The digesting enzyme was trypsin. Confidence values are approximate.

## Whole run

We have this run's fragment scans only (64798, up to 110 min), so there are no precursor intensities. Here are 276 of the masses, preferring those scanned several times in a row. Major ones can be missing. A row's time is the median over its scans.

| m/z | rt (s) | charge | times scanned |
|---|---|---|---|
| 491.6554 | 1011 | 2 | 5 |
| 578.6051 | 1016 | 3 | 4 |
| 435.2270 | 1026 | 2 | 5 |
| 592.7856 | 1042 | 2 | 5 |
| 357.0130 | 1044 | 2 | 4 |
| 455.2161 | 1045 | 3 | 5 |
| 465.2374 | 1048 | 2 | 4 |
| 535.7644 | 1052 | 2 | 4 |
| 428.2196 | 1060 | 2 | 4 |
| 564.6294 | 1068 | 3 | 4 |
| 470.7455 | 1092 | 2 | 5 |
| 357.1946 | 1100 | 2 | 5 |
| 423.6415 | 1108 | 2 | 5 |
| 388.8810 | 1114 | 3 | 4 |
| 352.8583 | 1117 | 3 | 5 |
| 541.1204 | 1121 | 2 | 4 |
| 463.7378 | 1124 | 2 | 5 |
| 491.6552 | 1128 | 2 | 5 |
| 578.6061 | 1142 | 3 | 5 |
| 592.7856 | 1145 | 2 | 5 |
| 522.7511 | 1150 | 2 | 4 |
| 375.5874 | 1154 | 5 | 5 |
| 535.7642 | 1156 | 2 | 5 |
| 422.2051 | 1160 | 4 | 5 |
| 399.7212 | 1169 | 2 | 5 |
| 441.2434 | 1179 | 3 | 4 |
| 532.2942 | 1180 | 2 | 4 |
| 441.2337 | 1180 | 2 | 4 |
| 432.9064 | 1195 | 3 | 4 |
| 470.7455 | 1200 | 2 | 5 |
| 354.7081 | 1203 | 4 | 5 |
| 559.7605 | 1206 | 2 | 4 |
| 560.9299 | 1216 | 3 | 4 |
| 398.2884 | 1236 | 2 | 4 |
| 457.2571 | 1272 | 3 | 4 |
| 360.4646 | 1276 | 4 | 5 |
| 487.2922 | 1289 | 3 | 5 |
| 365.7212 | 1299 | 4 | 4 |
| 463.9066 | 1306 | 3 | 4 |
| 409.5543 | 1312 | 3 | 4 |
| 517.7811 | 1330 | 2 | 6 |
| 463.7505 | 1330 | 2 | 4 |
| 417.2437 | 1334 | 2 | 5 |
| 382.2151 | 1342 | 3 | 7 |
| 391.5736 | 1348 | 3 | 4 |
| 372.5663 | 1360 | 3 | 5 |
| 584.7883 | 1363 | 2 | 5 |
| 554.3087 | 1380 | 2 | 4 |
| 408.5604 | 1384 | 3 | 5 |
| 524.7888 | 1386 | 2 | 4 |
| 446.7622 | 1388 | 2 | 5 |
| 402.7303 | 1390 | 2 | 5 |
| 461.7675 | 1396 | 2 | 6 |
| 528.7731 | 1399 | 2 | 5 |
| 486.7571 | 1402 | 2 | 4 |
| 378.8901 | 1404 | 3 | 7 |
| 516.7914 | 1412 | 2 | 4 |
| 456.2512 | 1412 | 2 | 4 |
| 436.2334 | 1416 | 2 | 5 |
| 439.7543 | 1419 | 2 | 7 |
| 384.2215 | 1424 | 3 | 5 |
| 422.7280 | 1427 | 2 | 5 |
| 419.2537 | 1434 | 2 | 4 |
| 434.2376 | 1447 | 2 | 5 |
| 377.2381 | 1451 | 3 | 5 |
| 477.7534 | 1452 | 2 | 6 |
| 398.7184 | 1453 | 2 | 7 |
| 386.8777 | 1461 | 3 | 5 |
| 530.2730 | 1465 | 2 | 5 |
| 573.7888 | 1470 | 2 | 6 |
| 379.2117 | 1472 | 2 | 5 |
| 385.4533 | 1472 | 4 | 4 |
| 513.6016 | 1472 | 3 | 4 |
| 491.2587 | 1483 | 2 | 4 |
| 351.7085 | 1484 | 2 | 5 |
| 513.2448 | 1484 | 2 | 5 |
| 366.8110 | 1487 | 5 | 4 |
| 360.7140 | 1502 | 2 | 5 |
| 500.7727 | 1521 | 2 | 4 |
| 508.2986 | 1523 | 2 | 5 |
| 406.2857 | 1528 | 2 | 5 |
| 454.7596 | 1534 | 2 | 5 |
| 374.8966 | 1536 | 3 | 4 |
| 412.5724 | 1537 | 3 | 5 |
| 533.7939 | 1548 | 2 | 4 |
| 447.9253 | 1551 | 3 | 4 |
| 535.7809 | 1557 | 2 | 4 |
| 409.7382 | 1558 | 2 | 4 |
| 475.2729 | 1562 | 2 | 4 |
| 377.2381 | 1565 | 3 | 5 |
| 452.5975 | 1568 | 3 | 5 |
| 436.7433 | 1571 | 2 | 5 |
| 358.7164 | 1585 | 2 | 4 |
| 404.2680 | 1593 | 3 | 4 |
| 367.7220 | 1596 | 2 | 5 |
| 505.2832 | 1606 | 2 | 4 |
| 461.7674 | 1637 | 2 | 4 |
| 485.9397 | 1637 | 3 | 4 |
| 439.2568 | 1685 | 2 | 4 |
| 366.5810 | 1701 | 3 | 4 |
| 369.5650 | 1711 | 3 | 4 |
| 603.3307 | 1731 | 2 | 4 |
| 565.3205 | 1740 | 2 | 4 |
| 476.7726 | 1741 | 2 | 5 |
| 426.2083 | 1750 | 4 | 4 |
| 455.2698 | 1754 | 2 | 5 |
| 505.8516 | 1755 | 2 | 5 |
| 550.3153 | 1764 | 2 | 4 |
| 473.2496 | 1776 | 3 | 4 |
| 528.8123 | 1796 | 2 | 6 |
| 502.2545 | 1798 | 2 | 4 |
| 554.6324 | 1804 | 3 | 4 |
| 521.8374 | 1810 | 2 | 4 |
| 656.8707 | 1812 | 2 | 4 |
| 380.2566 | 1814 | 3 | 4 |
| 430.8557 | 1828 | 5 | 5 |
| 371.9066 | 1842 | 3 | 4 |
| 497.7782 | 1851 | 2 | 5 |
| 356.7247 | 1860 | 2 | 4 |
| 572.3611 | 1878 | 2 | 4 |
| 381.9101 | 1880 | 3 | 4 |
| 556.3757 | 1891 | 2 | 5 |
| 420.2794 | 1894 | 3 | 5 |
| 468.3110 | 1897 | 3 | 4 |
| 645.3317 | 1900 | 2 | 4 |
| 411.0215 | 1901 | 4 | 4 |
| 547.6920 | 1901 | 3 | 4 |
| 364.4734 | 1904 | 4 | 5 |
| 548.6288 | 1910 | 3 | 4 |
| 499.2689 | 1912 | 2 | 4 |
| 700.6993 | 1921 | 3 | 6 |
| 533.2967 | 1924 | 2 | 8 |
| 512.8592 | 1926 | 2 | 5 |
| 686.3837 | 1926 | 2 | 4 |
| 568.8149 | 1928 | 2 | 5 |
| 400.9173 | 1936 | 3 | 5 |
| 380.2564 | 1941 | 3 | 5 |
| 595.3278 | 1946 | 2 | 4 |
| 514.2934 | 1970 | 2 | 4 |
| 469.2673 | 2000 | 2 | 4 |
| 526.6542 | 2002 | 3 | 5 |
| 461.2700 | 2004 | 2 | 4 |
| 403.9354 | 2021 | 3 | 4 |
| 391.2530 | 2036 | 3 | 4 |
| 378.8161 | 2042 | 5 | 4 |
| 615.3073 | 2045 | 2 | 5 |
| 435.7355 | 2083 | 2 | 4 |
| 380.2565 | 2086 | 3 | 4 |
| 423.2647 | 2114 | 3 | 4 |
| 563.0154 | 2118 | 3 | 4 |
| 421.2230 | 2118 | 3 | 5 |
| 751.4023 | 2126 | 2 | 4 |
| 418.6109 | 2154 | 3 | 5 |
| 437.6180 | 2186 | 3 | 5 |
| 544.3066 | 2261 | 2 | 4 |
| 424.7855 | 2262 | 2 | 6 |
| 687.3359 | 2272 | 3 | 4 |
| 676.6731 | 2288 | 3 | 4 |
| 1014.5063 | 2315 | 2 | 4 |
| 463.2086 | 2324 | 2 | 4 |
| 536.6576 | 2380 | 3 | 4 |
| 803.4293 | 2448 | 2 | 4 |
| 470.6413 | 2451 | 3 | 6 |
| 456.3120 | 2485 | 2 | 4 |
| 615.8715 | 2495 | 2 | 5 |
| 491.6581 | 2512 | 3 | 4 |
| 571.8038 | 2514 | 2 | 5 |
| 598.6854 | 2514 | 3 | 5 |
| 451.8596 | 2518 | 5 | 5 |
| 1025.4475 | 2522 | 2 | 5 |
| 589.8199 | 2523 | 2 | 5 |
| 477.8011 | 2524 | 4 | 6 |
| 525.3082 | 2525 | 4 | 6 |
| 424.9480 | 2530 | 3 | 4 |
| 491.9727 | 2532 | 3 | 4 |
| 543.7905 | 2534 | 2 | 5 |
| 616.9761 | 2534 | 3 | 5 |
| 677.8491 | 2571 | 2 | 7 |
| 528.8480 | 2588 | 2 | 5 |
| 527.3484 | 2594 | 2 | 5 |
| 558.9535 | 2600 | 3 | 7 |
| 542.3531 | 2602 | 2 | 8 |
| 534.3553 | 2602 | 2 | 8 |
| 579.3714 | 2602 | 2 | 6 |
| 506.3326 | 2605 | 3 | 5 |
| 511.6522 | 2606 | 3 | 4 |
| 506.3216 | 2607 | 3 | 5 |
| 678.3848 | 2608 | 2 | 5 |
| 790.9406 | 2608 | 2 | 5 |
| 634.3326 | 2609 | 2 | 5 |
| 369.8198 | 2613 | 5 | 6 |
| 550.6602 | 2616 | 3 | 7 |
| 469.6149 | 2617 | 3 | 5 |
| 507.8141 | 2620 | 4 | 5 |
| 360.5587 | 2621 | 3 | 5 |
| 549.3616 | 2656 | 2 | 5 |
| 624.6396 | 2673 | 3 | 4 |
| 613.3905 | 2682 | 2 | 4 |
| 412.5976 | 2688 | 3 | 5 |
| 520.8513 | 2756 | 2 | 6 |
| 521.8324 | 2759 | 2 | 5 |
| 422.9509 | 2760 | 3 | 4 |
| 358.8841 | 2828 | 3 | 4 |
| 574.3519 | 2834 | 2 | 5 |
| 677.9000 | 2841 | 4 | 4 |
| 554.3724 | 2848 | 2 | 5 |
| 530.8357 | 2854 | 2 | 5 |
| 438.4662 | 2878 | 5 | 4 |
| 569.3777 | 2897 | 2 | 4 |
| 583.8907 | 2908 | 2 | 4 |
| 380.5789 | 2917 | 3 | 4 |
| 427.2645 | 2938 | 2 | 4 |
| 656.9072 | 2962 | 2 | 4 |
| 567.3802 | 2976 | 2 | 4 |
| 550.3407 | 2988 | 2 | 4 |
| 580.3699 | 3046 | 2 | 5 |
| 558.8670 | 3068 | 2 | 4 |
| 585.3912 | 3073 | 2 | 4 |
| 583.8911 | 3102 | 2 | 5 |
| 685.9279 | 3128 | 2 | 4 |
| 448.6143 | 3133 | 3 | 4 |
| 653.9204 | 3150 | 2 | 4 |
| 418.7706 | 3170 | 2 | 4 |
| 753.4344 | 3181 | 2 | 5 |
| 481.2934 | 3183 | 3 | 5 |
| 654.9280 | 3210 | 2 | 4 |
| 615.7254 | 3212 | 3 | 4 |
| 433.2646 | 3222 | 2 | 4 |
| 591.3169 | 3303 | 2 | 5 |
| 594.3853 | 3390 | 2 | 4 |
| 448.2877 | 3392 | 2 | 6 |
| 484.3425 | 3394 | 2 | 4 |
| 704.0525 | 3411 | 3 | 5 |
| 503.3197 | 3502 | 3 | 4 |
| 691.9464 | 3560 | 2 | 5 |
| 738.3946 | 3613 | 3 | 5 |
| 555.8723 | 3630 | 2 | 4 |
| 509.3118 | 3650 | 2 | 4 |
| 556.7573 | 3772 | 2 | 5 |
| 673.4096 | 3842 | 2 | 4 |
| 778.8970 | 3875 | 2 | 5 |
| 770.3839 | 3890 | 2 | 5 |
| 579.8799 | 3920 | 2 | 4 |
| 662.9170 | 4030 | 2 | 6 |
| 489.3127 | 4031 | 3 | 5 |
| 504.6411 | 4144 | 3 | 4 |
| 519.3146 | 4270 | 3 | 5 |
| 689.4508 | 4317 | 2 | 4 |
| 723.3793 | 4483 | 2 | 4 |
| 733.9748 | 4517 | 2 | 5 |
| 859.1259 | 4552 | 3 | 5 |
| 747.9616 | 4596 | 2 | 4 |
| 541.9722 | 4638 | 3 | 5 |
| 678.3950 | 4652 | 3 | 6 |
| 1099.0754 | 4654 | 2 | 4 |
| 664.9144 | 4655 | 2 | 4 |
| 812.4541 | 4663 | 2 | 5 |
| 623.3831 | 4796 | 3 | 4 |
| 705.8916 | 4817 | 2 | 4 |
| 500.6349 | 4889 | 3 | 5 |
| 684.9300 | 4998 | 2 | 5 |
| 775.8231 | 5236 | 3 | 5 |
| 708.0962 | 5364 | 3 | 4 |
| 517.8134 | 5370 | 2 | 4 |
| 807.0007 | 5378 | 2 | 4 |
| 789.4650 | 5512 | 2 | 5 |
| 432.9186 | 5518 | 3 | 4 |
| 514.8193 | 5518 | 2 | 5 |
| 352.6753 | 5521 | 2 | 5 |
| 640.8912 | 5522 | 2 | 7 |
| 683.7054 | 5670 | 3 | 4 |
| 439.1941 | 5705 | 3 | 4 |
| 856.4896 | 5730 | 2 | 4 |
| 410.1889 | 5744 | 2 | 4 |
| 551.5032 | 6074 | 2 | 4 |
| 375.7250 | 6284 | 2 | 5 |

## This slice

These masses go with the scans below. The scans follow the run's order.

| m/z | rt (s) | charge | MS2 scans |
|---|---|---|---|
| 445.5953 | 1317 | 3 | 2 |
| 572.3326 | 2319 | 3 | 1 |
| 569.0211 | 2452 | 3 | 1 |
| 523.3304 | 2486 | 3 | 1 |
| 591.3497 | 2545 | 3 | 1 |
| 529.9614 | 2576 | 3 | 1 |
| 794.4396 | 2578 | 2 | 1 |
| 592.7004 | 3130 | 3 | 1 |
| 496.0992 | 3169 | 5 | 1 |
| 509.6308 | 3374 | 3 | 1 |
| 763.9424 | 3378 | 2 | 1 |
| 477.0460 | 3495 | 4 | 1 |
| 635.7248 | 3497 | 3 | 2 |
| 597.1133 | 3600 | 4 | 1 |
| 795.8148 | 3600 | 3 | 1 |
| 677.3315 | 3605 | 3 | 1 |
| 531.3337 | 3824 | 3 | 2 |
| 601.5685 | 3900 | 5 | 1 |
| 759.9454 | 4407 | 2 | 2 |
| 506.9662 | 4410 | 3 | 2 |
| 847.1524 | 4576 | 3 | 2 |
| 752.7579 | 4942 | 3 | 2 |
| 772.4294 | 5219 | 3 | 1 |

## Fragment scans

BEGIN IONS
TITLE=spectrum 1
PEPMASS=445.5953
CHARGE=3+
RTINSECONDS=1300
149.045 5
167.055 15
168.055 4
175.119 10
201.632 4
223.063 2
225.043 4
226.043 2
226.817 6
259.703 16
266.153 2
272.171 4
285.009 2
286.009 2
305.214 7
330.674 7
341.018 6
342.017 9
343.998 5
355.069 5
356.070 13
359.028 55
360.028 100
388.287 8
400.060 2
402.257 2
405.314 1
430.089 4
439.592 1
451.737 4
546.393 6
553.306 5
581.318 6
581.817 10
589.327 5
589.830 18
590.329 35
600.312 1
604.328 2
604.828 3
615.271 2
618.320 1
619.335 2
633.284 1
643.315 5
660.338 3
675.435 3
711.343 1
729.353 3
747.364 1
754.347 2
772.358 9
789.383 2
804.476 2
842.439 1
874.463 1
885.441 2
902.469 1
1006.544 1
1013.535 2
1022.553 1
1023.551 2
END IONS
Putative peptide: K(tmtpro)LEEEARR
How sure: fairly high, 90%
Marked peaks: y1 at 175.12; y3++ at 201.63; y4++ at 266.15; tag ion at 305.21; y5++ at 330.67; y3 at 402.26; a1 at 405.31; precursor-H2O+++ at 439.59; y7++ at 451.74; b2 at 546.39; y5-NH3 at 643.32; y5 at 660.34; b3 at 675.44; y6-NH3 at 772.36; y6 at 789.38; b4 at 804.48; y7-NH3 at 885.44; y7 at 902.47

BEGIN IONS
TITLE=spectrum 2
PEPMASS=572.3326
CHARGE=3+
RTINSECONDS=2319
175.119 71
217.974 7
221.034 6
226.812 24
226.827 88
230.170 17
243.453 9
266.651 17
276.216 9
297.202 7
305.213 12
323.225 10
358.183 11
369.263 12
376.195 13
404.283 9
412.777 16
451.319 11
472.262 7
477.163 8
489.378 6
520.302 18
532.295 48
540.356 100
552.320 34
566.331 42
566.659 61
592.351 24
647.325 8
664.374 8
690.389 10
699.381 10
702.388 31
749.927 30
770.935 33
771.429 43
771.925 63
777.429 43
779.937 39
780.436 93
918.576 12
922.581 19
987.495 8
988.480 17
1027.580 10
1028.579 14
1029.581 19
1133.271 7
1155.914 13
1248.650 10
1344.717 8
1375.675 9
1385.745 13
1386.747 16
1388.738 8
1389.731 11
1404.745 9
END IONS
Putative peptide: (tmtpro)-K(tmtpro)SPFDSGGRR
How sure: high, 99%
Marked peaks: y1 at 175.12; y5++ at 266.65; tag ion at 305.21; internal SGGR at 358.18; b1++ at 369.26; b2++ at 412.78; y5 at 532.30; precursor-H2O+++ at 566.33; precursor-NH3+++ at 566.66; b5++ at 592.35; y6 at 647.33; b7++ at 664.37; b9++ at 770.94

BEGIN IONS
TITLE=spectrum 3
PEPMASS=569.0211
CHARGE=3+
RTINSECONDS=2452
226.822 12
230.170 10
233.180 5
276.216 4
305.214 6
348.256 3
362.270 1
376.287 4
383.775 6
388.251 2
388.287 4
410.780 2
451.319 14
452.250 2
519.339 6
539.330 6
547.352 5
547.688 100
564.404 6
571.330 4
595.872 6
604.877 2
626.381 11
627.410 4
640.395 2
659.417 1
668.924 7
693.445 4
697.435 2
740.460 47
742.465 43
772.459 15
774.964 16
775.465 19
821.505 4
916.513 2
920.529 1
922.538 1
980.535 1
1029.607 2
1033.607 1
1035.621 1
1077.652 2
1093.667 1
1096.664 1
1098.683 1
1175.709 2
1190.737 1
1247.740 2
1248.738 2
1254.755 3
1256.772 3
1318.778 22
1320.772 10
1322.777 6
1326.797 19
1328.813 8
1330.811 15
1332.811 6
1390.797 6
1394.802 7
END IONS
Putative peptide: (tmtpro)-M(ox)K(tmtpro)AEGLK(tmtpro)
How sure: low, 55%
Marked peaks: tag ion at 305.21; y1 at 451.32; b1 at 452.25; precursor-CH4SO+++ at 547.69; y2 at 564.40; b5++ at 571.33; y6++ at 627.41; y5 at 821.51; b5-CH4SO at 1077.65; b6-CH4SO at 1190.74

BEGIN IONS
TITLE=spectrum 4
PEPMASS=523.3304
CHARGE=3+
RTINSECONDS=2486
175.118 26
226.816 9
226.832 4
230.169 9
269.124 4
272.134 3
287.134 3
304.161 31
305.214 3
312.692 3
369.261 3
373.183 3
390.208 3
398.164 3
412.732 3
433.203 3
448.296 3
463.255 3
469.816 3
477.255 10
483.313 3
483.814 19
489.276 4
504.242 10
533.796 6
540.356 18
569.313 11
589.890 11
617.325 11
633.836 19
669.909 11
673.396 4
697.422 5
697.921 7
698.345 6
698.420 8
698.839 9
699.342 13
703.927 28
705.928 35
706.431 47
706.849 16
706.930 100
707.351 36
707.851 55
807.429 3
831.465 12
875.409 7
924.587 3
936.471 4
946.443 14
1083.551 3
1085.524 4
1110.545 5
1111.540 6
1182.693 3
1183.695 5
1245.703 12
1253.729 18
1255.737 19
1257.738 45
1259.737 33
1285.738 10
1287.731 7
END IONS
Putative peptide: (tmtpro)-K(tmtpro)ASAIVTNR
How sure: fairly high, 90%
Marked peaks: y1 at 175.12; y2-NH3 at 272.13; tag ion at 305.21; b1++ at 369.26; y3-NH3 at 373.18; y3 at 390.21; b3++ at 448.30; b4++ at 483.81; y4 at 489.28; b5++ at 540.36; b6++ at 589.89; y6 at 673.40; y8 at 831.47
Likely interfering peptide: (tmtpro)-YRAEELAEER, charge 3, m/z 523.94; its peaks: y2 at 304.16; y3 at 433.20; y4 at 504.24; y5 at 617.33; y7 at 875.41; y8 at 946.44

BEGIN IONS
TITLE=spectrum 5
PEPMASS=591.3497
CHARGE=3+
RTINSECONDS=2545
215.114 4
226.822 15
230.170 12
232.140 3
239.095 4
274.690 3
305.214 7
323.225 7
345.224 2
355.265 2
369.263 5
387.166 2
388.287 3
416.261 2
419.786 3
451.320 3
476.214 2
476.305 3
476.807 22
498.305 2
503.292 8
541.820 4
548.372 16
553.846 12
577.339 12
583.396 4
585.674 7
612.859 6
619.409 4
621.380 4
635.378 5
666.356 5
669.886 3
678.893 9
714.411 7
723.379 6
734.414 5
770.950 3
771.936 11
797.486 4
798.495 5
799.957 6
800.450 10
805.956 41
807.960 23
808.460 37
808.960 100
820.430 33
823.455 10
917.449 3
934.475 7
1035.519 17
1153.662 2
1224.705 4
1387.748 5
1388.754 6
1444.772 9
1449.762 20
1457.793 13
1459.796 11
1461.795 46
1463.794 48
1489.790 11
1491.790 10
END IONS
Putative peptide: (tmtpro)-K(tmtpro)TNPGYSAIGR
How sure: high, 99%
Marked peaks: y2-NH3 at 215.11; y2 at 232.14; tag ion at 305.21; y3 at 345.22; b1++ at 369.26; y4 at 416.26; b2++ at 419.79; internal PGYSA at 476.21; b3++ at 476.81; y5 at 503.29; b5++ at 553.85; precursor-NH3+++ at 585.67; b6++ at 635.38; y6 at 666.36; b7-H2O++ at 669.89; b7++ at 678.89; b8++ at 714.41; y7 at 723.38; b9++ at 770.95; y8 at 820.43; y9-NH3 at 917.45; y9 at 934.48; y10 at 1035.52

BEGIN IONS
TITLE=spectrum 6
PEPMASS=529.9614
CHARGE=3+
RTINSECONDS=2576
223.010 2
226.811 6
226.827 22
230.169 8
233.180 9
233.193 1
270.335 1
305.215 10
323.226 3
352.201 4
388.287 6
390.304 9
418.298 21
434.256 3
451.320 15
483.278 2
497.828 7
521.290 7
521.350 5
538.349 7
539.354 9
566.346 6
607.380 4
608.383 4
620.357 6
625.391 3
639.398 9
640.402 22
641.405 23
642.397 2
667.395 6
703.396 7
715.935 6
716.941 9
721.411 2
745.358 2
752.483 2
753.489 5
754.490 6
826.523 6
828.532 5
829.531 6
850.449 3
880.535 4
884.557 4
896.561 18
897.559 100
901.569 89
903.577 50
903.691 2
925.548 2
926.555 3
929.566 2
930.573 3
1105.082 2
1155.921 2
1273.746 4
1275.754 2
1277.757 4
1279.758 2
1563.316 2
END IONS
Putative peptide: (tmtpro)-ESVTEATDK(tmtpro)
How sure: fairly high, 90%
Marked peaks: tag ion at 305.22; b1 at 434.26; y1 at 451.32; b2 at 521.29; y2 at 566.35; b3 at 620.36; y3 at 667.40; b4-H2O at 703.40; b4 at 721.41; b5 at 850.45

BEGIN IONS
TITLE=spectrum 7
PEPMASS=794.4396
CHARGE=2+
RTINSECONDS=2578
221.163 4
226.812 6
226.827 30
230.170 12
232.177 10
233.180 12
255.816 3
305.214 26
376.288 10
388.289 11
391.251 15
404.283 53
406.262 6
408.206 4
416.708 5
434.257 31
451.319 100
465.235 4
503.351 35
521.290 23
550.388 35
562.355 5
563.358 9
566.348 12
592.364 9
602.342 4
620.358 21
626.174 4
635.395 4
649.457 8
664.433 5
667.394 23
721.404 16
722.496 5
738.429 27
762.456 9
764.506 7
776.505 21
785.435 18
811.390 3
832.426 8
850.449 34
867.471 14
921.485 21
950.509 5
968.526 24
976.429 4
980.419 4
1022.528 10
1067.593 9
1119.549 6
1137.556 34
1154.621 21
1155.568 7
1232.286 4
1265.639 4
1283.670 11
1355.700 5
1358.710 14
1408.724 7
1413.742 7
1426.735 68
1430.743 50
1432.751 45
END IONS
The same neutral mass as scan 6, in a different charge state and at about the same time. Shared peaks include scan 6's b1, b2, b3, b4, b5, y1, y2 and y3.
Putative peptide: (tmtpro)-ESVTEATDK(tmtpro)
How sure: high, 99%
Marked peaks: tag ion at 305.21; a1 at 406.26; b1 at 434.26; y1 at 451.32; b2 at 521.29; y2 at 566.35; a3 at 592.36; b3-H2O at 602.34; b3 at 620.36; y3 at 667.39; b4 at 721.40; y4 at 738.43; precursor-H2O++ at 785.44; b5-H2O at 832.43; b5 at 850.45; y5 at 867.47; b6 at 921.49; y6-H2O at 950.51; y6 at 968.53; b7 at 1022.53; y7 at 1067.59; b8-H2O at 1119.55; b8 at 1137.56; y8 at 1154.62

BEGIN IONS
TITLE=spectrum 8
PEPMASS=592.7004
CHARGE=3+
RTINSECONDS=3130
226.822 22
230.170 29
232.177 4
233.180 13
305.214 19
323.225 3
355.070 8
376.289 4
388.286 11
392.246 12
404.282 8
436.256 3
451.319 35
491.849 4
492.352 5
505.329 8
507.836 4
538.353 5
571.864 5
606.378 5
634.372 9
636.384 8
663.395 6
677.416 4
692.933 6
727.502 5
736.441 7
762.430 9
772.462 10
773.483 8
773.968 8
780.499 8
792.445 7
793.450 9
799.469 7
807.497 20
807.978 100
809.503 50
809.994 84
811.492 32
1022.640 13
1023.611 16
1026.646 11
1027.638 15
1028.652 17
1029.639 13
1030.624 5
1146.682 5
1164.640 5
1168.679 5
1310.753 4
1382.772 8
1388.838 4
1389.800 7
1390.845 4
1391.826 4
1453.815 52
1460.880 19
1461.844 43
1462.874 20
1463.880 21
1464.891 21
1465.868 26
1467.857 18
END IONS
Putative peptide: (tmtpro)-SLEQMK(tmtpro)K(tmtpro)
How sure: fairly high, 90%
Marked peaks: tag ion at 305.21; b1 at 392.25; y1 at 451.32; b2 at 505.33; y3++ at 507.84; y4++ at 571.86; a3 at 606.38; b3 at 634.37; y5++ at 636.38; b6++ at 663.40; y6++ at 692.93; b4 at 762.43

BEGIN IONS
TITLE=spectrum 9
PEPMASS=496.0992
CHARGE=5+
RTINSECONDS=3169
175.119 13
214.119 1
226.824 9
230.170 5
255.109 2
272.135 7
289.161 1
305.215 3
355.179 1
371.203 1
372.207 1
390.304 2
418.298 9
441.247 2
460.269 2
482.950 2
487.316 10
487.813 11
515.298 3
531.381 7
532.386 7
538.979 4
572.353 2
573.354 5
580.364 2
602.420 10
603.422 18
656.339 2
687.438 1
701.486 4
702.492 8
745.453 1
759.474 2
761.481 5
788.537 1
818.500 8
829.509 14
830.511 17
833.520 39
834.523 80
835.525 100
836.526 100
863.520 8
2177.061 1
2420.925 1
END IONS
Putative peptide: no reliable match

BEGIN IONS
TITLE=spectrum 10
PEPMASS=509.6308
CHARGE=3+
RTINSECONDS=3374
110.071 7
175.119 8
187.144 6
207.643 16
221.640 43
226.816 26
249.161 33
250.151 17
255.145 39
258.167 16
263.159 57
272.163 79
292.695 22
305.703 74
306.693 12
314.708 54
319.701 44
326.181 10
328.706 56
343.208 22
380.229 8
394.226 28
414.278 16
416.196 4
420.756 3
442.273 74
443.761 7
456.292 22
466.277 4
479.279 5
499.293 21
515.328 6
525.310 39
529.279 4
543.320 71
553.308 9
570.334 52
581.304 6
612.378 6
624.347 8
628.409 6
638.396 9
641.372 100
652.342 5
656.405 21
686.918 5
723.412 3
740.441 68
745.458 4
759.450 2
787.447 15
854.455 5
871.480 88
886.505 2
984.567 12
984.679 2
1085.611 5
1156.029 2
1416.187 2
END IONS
Putative peptide: (tmtpro)-HTIMVANLAPR
How sure: high, 99%
Marked peaks: immonium H at 110.07; y1 at 175.12; b1++ at 221.64; y2-NH3 at 255.15; b2-H2O++ at 263.16; b2++ at 272.16; b3-H2O++ at 319.70; y3-NH3 at 326.18; b3++ at 328.71; y3 at 343.21; b4++ at 394.23; a1 at 414.28; internal MVAN at 416.20; b1 at 442.27; b5++ at 443.76; y4 at 456.29; b6++ at 479.28; a2 at 515.33; b2-H2O at 525.31; b2 at 543.32; y5-NH3 at 553.31; y5 at 570.33; y6-NH3 at 624.35; a3 at 628.41; b3-H2O at 638.40; y6 at 641.37; b3 at 656.41; y7-NH3 at 723.41; y7 at 740.44; a4 at 759.45; b4 at 787.45; y8-NH3 at 854.46; y8 at 871.48; b5 at 886.51; y9 at 984.57; y10 at 1085.61

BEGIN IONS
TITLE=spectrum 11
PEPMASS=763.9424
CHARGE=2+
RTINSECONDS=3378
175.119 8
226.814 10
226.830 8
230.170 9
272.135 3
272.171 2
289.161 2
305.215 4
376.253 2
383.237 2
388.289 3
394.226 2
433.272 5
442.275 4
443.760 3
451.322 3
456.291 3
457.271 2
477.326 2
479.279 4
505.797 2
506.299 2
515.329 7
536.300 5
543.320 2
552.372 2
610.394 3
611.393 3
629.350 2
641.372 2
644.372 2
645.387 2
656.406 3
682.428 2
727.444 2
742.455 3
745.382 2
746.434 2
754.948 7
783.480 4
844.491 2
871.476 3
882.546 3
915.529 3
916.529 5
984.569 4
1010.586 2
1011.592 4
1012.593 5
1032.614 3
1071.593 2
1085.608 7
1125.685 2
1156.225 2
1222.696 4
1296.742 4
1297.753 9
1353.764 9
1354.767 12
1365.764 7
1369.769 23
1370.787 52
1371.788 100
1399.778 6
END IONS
The same neutral mass as scan 10, at another charge and at about the same time. The peaks in common include scan 10's b5++, b6++, y1, y4, y6, y8, y9 and y10.
Putative peptide: (tmtpro)-HTIMVANLAPR
How sure: high, 99%
Marked peaks: y1 at 175.12; y2 at 272.17; tag ion at 305.22; b1 at 442.28; b5++ at 443.76; y4 at 456.29; b6++ at 479.28; a2 at 515.33; b7++ at 536.30; b2 at 543.32; y6 at 641.37; b3 at 656.41; y8 at 871.48; y9 at 984.57; b7 at 1071.59; y10 at 1085.61

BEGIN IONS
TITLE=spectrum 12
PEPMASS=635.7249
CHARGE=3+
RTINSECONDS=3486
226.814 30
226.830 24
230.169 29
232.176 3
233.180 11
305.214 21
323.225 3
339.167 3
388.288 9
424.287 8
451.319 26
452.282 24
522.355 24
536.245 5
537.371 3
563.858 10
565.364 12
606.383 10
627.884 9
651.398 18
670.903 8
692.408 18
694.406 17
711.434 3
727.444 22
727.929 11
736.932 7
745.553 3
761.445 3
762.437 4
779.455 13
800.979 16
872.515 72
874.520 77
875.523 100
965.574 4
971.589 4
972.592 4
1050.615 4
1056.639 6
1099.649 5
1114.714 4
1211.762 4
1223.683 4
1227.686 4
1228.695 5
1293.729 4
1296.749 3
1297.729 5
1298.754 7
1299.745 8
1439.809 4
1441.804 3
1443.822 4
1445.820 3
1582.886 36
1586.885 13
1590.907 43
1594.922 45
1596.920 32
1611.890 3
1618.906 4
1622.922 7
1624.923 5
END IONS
Putative peptide: (tmtpro)-FLEK(tmtpro)QEAK(tmtpro)
How sure: high, 99%
Marked peaks: tag ion at 305.21; a1 at 424.29; y1 at 451.32; b1 at 452.28; y2 at 522.36; a2 at 537.37; b4++ at 563.86; b2 at 565.36; y5++ at 606.38; b5++ at 627.88; y3 at 651.40; y6++ at 670.90; b6++ at 692.41; b3 at 694.41; y7++ at 727.44; b7++ at 727.93; y4-H2O at 761.45; y4-NH3 at 762.44; y4 at 779.46; y5 at 1211.76

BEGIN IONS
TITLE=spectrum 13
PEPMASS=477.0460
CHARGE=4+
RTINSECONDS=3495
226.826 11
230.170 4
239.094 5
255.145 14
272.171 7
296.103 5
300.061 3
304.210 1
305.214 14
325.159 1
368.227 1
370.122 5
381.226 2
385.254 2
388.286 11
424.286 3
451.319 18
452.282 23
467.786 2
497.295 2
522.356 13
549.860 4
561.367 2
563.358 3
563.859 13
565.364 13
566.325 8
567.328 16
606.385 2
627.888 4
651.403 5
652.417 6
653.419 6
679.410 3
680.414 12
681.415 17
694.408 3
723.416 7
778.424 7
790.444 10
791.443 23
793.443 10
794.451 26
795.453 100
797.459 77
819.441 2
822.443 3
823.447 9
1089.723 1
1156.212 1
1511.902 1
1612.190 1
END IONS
The same neutral mass as scan 12, in a different charge state and at about the same time. Shared peaks include scan 12's b2, b3, b4++, b5++, y1, y2, y3 and y5++.
Putative peptide: (tmtpro)-FLEK(tmtpro)QEAK(tmtpro)
How sure: high, 99%
Marked peaks: tag ion at 305.21; y4-H2O++ at 381.23; a1 at 424.29; y1 at 451.32; b1 at 452.28; y2 at 522.36; b4++ at 563.86; b2 at 565.36; y5++ at 606.39; b5++ at 627.89; y3 at 651.40; b3 at 694.41

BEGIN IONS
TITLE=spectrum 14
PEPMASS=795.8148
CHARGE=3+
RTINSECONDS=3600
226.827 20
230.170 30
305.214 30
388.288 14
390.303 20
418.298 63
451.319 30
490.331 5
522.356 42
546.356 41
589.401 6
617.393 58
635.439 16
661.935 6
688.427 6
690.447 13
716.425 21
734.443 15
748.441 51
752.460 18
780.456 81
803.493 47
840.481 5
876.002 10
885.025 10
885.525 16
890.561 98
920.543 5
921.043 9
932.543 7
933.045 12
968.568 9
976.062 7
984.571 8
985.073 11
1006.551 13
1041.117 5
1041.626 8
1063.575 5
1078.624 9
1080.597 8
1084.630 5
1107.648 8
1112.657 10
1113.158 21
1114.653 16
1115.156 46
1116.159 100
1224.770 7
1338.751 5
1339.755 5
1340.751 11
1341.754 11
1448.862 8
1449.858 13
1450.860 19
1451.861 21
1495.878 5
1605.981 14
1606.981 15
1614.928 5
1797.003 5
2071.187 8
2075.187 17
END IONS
Putative peptide: (tmtpro)-IQAYPEGK(tmtpro)PSAIAK(tmtpro)
How sure: high, 99%
Marked peaks: tag ion at 305.21; a1 at 390.30; b1 at 418.30; y1 at 451.32; internal GK(tmtpro) at 490.33; y2 at 522.36; b2 at 546.36; a3 at 589.40; b3 at 617.39; y3 at 635.44; y7++ at 661.94; internal K(tmtpro)PSA at 688.43; y8++ at 690.45; internal PEGK(tmtpro) at 716.43; b8++ at 748.44; a4 at 752.46; b4 at 780.46; y10++ at 803.49; b10++ at 840.48; b11++ at 876.00; y11++ at 885.03; y11++ isotope at 885.53; y6 at 890.56; y12++ at 920.54; y12++ isotope at 921.04; b12++ at 932.54; b12++ isotope at 933.05; y13-NH3++ at 976.06; y13++ at 984.57; y13++ isotope at 985.07; b6 at 1006.55; b7 at 1063.58; b8 at 1495.88; y10 at 1605.98; y10 isotope at 1606.98

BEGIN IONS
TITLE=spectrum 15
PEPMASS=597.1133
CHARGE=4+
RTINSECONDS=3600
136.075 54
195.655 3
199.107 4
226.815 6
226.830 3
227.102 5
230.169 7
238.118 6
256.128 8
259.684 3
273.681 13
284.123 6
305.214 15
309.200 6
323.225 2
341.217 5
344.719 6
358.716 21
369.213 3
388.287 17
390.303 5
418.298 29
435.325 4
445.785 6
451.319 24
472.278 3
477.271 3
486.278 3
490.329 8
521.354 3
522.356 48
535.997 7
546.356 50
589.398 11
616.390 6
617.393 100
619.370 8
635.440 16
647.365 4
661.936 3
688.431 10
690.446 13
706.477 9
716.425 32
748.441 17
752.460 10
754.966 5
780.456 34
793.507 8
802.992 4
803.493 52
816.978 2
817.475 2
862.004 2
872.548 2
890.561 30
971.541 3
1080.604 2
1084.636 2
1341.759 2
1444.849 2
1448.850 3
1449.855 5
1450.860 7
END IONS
Same neutral mass as scan 14, at another charge and at about the same time. The peaks in common include scan 14's b8++, y1, y2, y3, y6, y7++, y8++ and y10++.
Putative peptide: (tmtpro)-IQAYPEGK(tmtpro)PSAIAK(tmtpro)
How sure: high, 99%
Marked peaks: immonium Y at 136.08; internal PE-CO at 199.11; internal PE at 227.10; internal PSA-H2O at 238.12; internal PSA at 256.13; internal PEG at 284.12; tag ion at 305.21; internal PSAI at 369.21; a1 at 390.30; b1 at 418.30; y6++ at 445.79; y1 at 451.32; internal GK(tmtpro) at 490.33; y2 at 522.36; y10+++ at 536.00; b2 at 546.36; a3 at 589.40; b3 at 617.39; internal EGK(tmtpro) at 619.37; y3 at 635.44; y7++ at 661.94; internal K(tmtpro)PSA at 688.43; y8++ at 690.45; y4 at 706.48; internal PEGK(tmtpro) at 716.43; b8++ at 748.44; a4 at 752.46; y9++ at 754.97; b4 at 780.46; y5 at 793.51; y10++ at 803.49; y6-H2O at 872.55; y6 at 890.56

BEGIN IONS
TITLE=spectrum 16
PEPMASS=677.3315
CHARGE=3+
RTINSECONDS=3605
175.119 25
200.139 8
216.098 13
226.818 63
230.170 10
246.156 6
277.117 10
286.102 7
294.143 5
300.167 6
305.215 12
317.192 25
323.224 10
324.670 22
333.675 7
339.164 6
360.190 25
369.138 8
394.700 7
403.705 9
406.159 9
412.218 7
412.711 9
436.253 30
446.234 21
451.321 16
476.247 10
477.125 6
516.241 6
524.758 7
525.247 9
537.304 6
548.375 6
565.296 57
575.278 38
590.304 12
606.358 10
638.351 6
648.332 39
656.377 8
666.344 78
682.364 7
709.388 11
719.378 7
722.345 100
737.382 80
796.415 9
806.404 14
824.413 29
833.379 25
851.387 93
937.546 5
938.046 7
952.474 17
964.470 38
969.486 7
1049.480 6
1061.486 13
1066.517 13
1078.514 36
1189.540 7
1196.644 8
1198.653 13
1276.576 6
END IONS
Putative peptide: (tmtpro)-METASQNLEFEEAAR
How sure: high, 99%
Marked peaks: y1 at 175.12; internal SQ at 216.10; y2 at 246.16; internal EF at 277.12; y3-NH3 at 300.17; tag ion at 305.22; y3 at 317.19; internal EFE at 406.16; b1 at 436.25; y4 at 446.23; a2 at 537.30; b2 at 565.30; y5 at 575.28; a3 at 638.35; b3-H2O at 648.33; b3 at 666.34; a4 at 709.39; y6 at 722.35; b4 at 737.38; a5 at 796.42; b5-H2O at 806.40; b5 at 824.41; y7-H2O at 833.38; y7 at 851.39; b6 at 952.47; y8 at 964.47; b7-NH3 at 1049.48; y9-NH3 at 1061.49; b7 at 1066.52; y9 at 1078.51; y10-NH3 at 1189.54; y11-NH3 at 1276.58

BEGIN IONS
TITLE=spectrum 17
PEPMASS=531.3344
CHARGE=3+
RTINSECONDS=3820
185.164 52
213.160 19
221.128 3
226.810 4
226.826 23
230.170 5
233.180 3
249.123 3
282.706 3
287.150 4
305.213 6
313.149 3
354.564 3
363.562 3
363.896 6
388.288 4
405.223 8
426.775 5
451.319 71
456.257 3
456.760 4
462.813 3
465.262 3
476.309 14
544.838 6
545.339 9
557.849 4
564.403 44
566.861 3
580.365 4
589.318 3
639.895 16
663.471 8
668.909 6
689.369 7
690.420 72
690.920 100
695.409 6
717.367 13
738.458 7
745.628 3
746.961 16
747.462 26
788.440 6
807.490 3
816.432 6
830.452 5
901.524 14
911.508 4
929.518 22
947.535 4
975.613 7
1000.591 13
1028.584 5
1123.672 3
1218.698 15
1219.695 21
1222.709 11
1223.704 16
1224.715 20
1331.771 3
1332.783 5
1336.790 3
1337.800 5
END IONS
Putative peptide: VLTFRPSQVLK(tmtpro)
How sure: high, 99%
Marked peaks: a2 at 185.16; b2 at 213.16; internal TF-CO at 221.13; internal TF at 249.12; y2++ at 282.71; tag ion at 305.21; internal PSQ at 313.15; internal TFR at 405.22; y1 at 451.32; b8-H2O++ at 456.26; b8-H2O++ isotope at 456.76; b8++ at 465.26; y7-NH3++ at 557.85; y2 at 564.40; y8++ at 639.90; y3 at 663.47; y9++ at 690.42; y9++ isotope at 690.92; y10++ at 746.96; y10++ isotope at 747.46; a8 at 901.52; b8-H2O at 911.51; b8 at 929.52; y6 at 975.61; a9 at 1000.59; b9 at 1028.58

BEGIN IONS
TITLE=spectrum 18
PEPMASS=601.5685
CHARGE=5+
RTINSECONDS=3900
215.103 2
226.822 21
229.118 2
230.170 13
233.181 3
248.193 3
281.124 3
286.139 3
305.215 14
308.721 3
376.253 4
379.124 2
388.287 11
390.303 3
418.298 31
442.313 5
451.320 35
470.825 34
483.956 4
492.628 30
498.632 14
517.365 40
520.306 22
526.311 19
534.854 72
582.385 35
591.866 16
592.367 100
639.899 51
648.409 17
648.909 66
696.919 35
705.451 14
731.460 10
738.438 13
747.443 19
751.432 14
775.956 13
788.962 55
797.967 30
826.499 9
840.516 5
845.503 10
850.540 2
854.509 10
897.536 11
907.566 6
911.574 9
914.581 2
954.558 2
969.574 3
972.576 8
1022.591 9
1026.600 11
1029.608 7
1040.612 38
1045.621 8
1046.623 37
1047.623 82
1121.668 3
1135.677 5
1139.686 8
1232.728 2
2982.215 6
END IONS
Putative peptide: (tmtpro)-IVVDK(tmtpro)DNTTIIDGAGK(tmtpro)K(tmtpro)
How sure: high, 99%
Marked peaks: internal VD at 215.10; internal ID at 229.12; internal IDG at 286.14; tag ion at 305.22; a1 at 390.30; b1 at 418.30; y2++ at 442.31; y1 at 451.32; y3++ at 470.83; b2 at 517.37; y5++ at 534.85; b5++ at 582.39; y6++ at 592.37; b6++ at 639.90; y7++ at 648.91; b7++ at 696.92; y8++ at 705.45; b4 at 731.46; b8-H2O++ at 738.44; b8++ at 747.44; b9-H2O++ at 788.96; b9++ at 797.97; b10-H2O++ at 845.50; b10++ at 854.51

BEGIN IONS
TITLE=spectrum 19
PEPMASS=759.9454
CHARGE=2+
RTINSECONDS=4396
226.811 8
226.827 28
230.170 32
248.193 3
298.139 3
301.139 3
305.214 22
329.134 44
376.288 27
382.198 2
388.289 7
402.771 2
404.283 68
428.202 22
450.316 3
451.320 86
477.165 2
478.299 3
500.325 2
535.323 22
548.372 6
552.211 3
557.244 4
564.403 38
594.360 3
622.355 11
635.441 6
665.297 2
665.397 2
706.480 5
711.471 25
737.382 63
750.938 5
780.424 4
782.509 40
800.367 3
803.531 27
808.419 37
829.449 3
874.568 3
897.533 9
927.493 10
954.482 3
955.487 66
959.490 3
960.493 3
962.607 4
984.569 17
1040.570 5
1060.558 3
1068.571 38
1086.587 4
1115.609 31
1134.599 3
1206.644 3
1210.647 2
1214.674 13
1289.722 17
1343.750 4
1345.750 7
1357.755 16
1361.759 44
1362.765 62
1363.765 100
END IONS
Putative peptide: (tmtpro)-VMSDAFIK(tmtpro)
How sure: high, 99%
Marked peaks: tag ion at 305.21; a1 at 376.29; b1 at 404.28; y1 at 451.32; b2 at 535.32; y2 at 564.40; a3 at 594.36; b3 at 622.36; y3 at 711.47; b4 at 737.38; precursor-H2O++ at 750.94; a5 at 780.42; y4 at 782.51; b5 at 808.42; y5 at 897.53; a6 at 927.49; b6 at 955.49; y6 at 984.57; a7 at 1040.57; b7 at 1068.57; y7 at 1115.61

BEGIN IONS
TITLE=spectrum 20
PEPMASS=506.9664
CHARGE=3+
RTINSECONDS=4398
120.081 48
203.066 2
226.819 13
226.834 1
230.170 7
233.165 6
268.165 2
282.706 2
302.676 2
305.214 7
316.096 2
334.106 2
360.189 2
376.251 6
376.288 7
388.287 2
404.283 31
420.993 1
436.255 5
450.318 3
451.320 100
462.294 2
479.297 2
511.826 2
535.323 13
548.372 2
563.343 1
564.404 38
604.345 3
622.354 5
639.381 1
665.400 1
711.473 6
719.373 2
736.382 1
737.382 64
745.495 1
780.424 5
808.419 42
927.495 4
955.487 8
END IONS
The same neutral mass as scan 19, in a different charge state and at about the same time. The peaks in common include scan 19's b2, b3, b4, b5, b6, y1, y2 and y3.
Putative peptide: (tmtpro)-VMSDAFIK(tmtpro)
How sure: high, 99%
Marked peaks: immonium F at 120.08; internal SD at 203.07; y2++ at 282.71; tag ion at 305.21; internal MSD-H2O at 316.10; internal MSD at 334.11; a1 at 376.29; b1 at 404.28; y1 at 451.32; b2 at 535.32; y2 at 564.40; b3-H2O at 604.35; b3 at 622.35; y3 at 711.47; b4-H2O at 719.37; b4 at 737.38; a5 at 780.42; b5 at 808.42; a6 at 927.50; b6 at 955.49

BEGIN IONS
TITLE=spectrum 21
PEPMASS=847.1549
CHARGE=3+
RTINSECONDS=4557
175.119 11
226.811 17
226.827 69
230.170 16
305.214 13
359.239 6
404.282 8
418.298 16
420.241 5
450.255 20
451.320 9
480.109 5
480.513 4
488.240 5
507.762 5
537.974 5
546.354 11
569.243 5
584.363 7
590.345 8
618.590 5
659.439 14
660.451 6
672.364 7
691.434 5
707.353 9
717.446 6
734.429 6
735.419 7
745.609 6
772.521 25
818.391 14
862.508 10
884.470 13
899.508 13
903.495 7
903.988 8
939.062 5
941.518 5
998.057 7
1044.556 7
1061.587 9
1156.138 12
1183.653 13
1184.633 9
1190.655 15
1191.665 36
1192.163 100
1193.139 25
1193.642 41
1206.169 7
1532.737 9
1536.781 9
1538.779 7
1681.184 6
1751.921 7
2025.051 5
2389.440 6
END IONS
Putative peptide: (tmtpro)-LQIIPAQSVIASDARPSQ(deam)AIR
How sure: fairly high, 85%
Marked peaks: y1 at 175.12; tag ion at 305.21; y3 at 359.24; b1 at 418.30; y8++ at 450.26; y9++ at 507.76; b2 at 546.35; b3 at 659.44; y6 at 672.36; b4 at 772.52; y17++ at 884.47; y8 at 899.51; y20++ at 1061.59

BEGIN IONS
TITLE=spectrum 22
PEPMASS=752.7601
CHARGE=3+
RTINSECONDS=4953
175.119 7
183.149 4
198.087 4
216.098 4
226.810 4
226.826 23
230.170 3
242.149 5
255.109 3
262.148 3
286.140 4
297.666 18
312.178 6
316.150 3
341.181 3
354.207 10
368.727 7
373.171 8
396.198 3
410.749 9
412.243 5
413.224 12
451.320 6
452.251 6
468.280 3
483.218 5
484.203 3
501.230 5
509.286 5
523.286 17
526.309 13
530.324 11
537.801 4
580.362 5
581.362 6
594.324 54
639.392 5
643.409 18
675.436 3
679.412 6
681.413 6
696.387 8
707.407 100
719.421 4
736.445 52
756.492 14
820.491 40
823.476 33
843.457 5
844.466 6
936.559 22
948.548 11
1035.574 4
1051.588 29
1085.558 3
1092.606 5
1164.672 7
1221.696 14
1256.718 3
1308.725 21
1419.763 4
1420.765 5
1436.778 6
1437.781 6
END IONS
Putative peptide: (tmtpro)-M(ox)AALIQSGLDLSPIITHR
How sure: high, 99%
Marked peaks: y1 at 175.12; internal QS-H2O at 198.09; internal QS at 216.10; internal IQ at 242.15; internal GLD at 286.14; y2 at 312.18; internal DLS at 316.15; y6++ at 368.73; internal SGLD at 373.17; y3-NH3 at 396.20; y7++ at 412.24; y3 at 413.22; b1 at 452.25; y4-NH3 at 509.29; b2 at 523.29; y4 at 526.31; b3-CH4SO at 530.32; b3 at 594.32; y5 at 639.39; b4-CH4SO at 643.41; a4 at 679.41; b4 at 707.41; y6-NH3 at 719.42; y6 at 736.45; b5-CH4SO at 756.49; b5 at 820.49; y7 at 823.48; y8 at 936.56; b6 at 948.55; b7 at 1035.57; y9 at 1051.59; b8 at 1092.61; y10 at 1164.67; y11 at 1221.70; b10-CH4SO at 1256.72; y12 at 1308.73; y13-NH3 at 1419.76; y13-NH3 isotope at 1420.77; y13 at 1436.78; y13 isotope at 1437.78

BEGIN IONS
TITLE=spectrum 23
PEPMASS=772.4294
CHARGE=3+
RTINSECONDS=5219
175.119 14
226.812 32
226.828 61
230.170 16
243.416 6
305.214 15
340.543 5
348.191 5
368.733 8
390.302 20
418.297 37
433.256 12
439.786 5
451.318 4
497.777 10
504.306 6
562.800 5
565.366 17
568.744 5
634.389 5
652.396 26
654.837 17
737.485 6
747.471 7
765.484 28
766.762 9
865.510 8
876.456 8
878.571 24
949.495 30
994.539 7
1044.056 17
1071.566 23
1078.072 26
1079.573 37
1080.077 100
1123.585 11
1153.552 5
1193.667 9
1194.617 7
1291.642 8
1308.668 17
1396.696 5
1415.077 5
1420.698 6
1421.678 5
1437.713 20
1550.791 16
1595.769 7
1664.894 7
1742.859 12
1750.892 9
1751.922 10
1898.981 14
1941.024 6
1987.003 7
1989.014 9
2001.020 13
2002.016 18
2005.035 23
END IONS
Putative peptide: (tmtpro)-IFSLLENAEEEK(tmtpro)ER
How sure: high, 99%
Marked peaks: y1 at 175.12; tag ion at 305.21; internal FSL at 348.19; y3++ at 368.73; a1 at 390.30; b1 at 418.30; y4++ at 433.26; y5++ at 497.78; b2 at 565.37; b3-H2O at 634.39; b3 at 652.40; y8++ at 654.84; a4 at 737.49; b4-H2O at 747.47; b4 at 765.48; precursor-NH3+++ at 766.76; y4 at 865.51; b5 at 878.57; y13++ at 949.50; y5 at 994.54; y6 at 1123.59; y7 at 1194.62; y8-NH3 at 1291.64; y8 at 1308.67; y9-NH3 at 1420.70; y9 at 1437.71; y10 at 1550.79; y12 at 1750.89

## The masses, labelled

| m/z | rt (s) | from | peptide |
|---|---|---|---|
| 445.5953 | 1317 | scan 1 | K(tmtpro)LEEEARR |
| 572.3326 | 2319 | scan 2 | (tmtpro)-K(tmtpro)SPFDSGGRR |
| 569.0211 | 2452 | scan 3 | (tmtpro)-M(ox)K(tmtpro)AEGLK(tmtpro) (uncertain) |
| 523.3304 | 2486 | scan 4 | (tmtpro)-K(tmtpro)ASAIVTNR |
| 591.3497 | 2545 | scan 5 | (tmtpro)-K(tmtpro)TNPGYSAIGR |
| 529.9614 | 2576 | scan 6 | (tmtpro)-ESVTEATDK(tmtpro) |
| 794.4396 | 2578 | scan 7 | (tmtpro)-ESVTEATDK(tmtpro) |
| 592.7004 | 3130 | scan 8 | (tmtpro)-SLEQMK(tmtpro)K(tmtpro) |
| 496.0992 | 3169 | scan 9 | no label |
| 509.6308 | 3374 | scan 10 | (tmtpro)-HTIMVANLAPR |
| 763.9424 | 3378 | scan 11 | (tmtpro)-HTIMVANLAPR |
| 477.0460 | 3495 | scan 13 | (tmtpro)-FLEK(tmtpro)QEAK(tmtpro) |
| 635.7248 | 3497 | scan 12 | (tmtpro)-FLEK(tmtpro)QEAK(tmtpro) |
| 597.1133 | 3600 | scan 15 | (tmtpro)-IQAYPEGK(tmtpro)PSAIAK(tmtpro) |
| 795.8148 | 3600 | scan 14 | (tmtpro)-IQAYPEGK(tmtpro)PSAIAK(tmtpro) |
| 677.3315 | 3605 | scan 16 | (tmtpro)-METASQNLEFEEAAR |
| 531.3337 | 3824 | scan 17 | VLTFRPSQVLK(tmtpro) |
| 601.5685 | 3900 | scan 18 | (tmtpro)-IVVDK(tmtpro)DNTTIIDGAGK(tmtpro)K(tmtpro) |
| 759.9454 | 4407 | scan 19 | (tmtpro)-VMSDAFIK(tmtpro) |
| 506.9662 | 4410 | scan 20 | (tmtpro)-VMSDAFIK(tmtpro) |
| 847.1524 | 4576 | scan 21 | (tmtpro)-LQIIPAQSVIASDARPSQ(deam)AIR |
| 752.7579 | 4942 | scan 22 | (tmtpro)-M(ox)AALIQSGLDLSPIITHR |
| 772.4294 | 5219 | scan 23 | (tmtpro)-IFSLLENAEEEK(tmtpro)ER |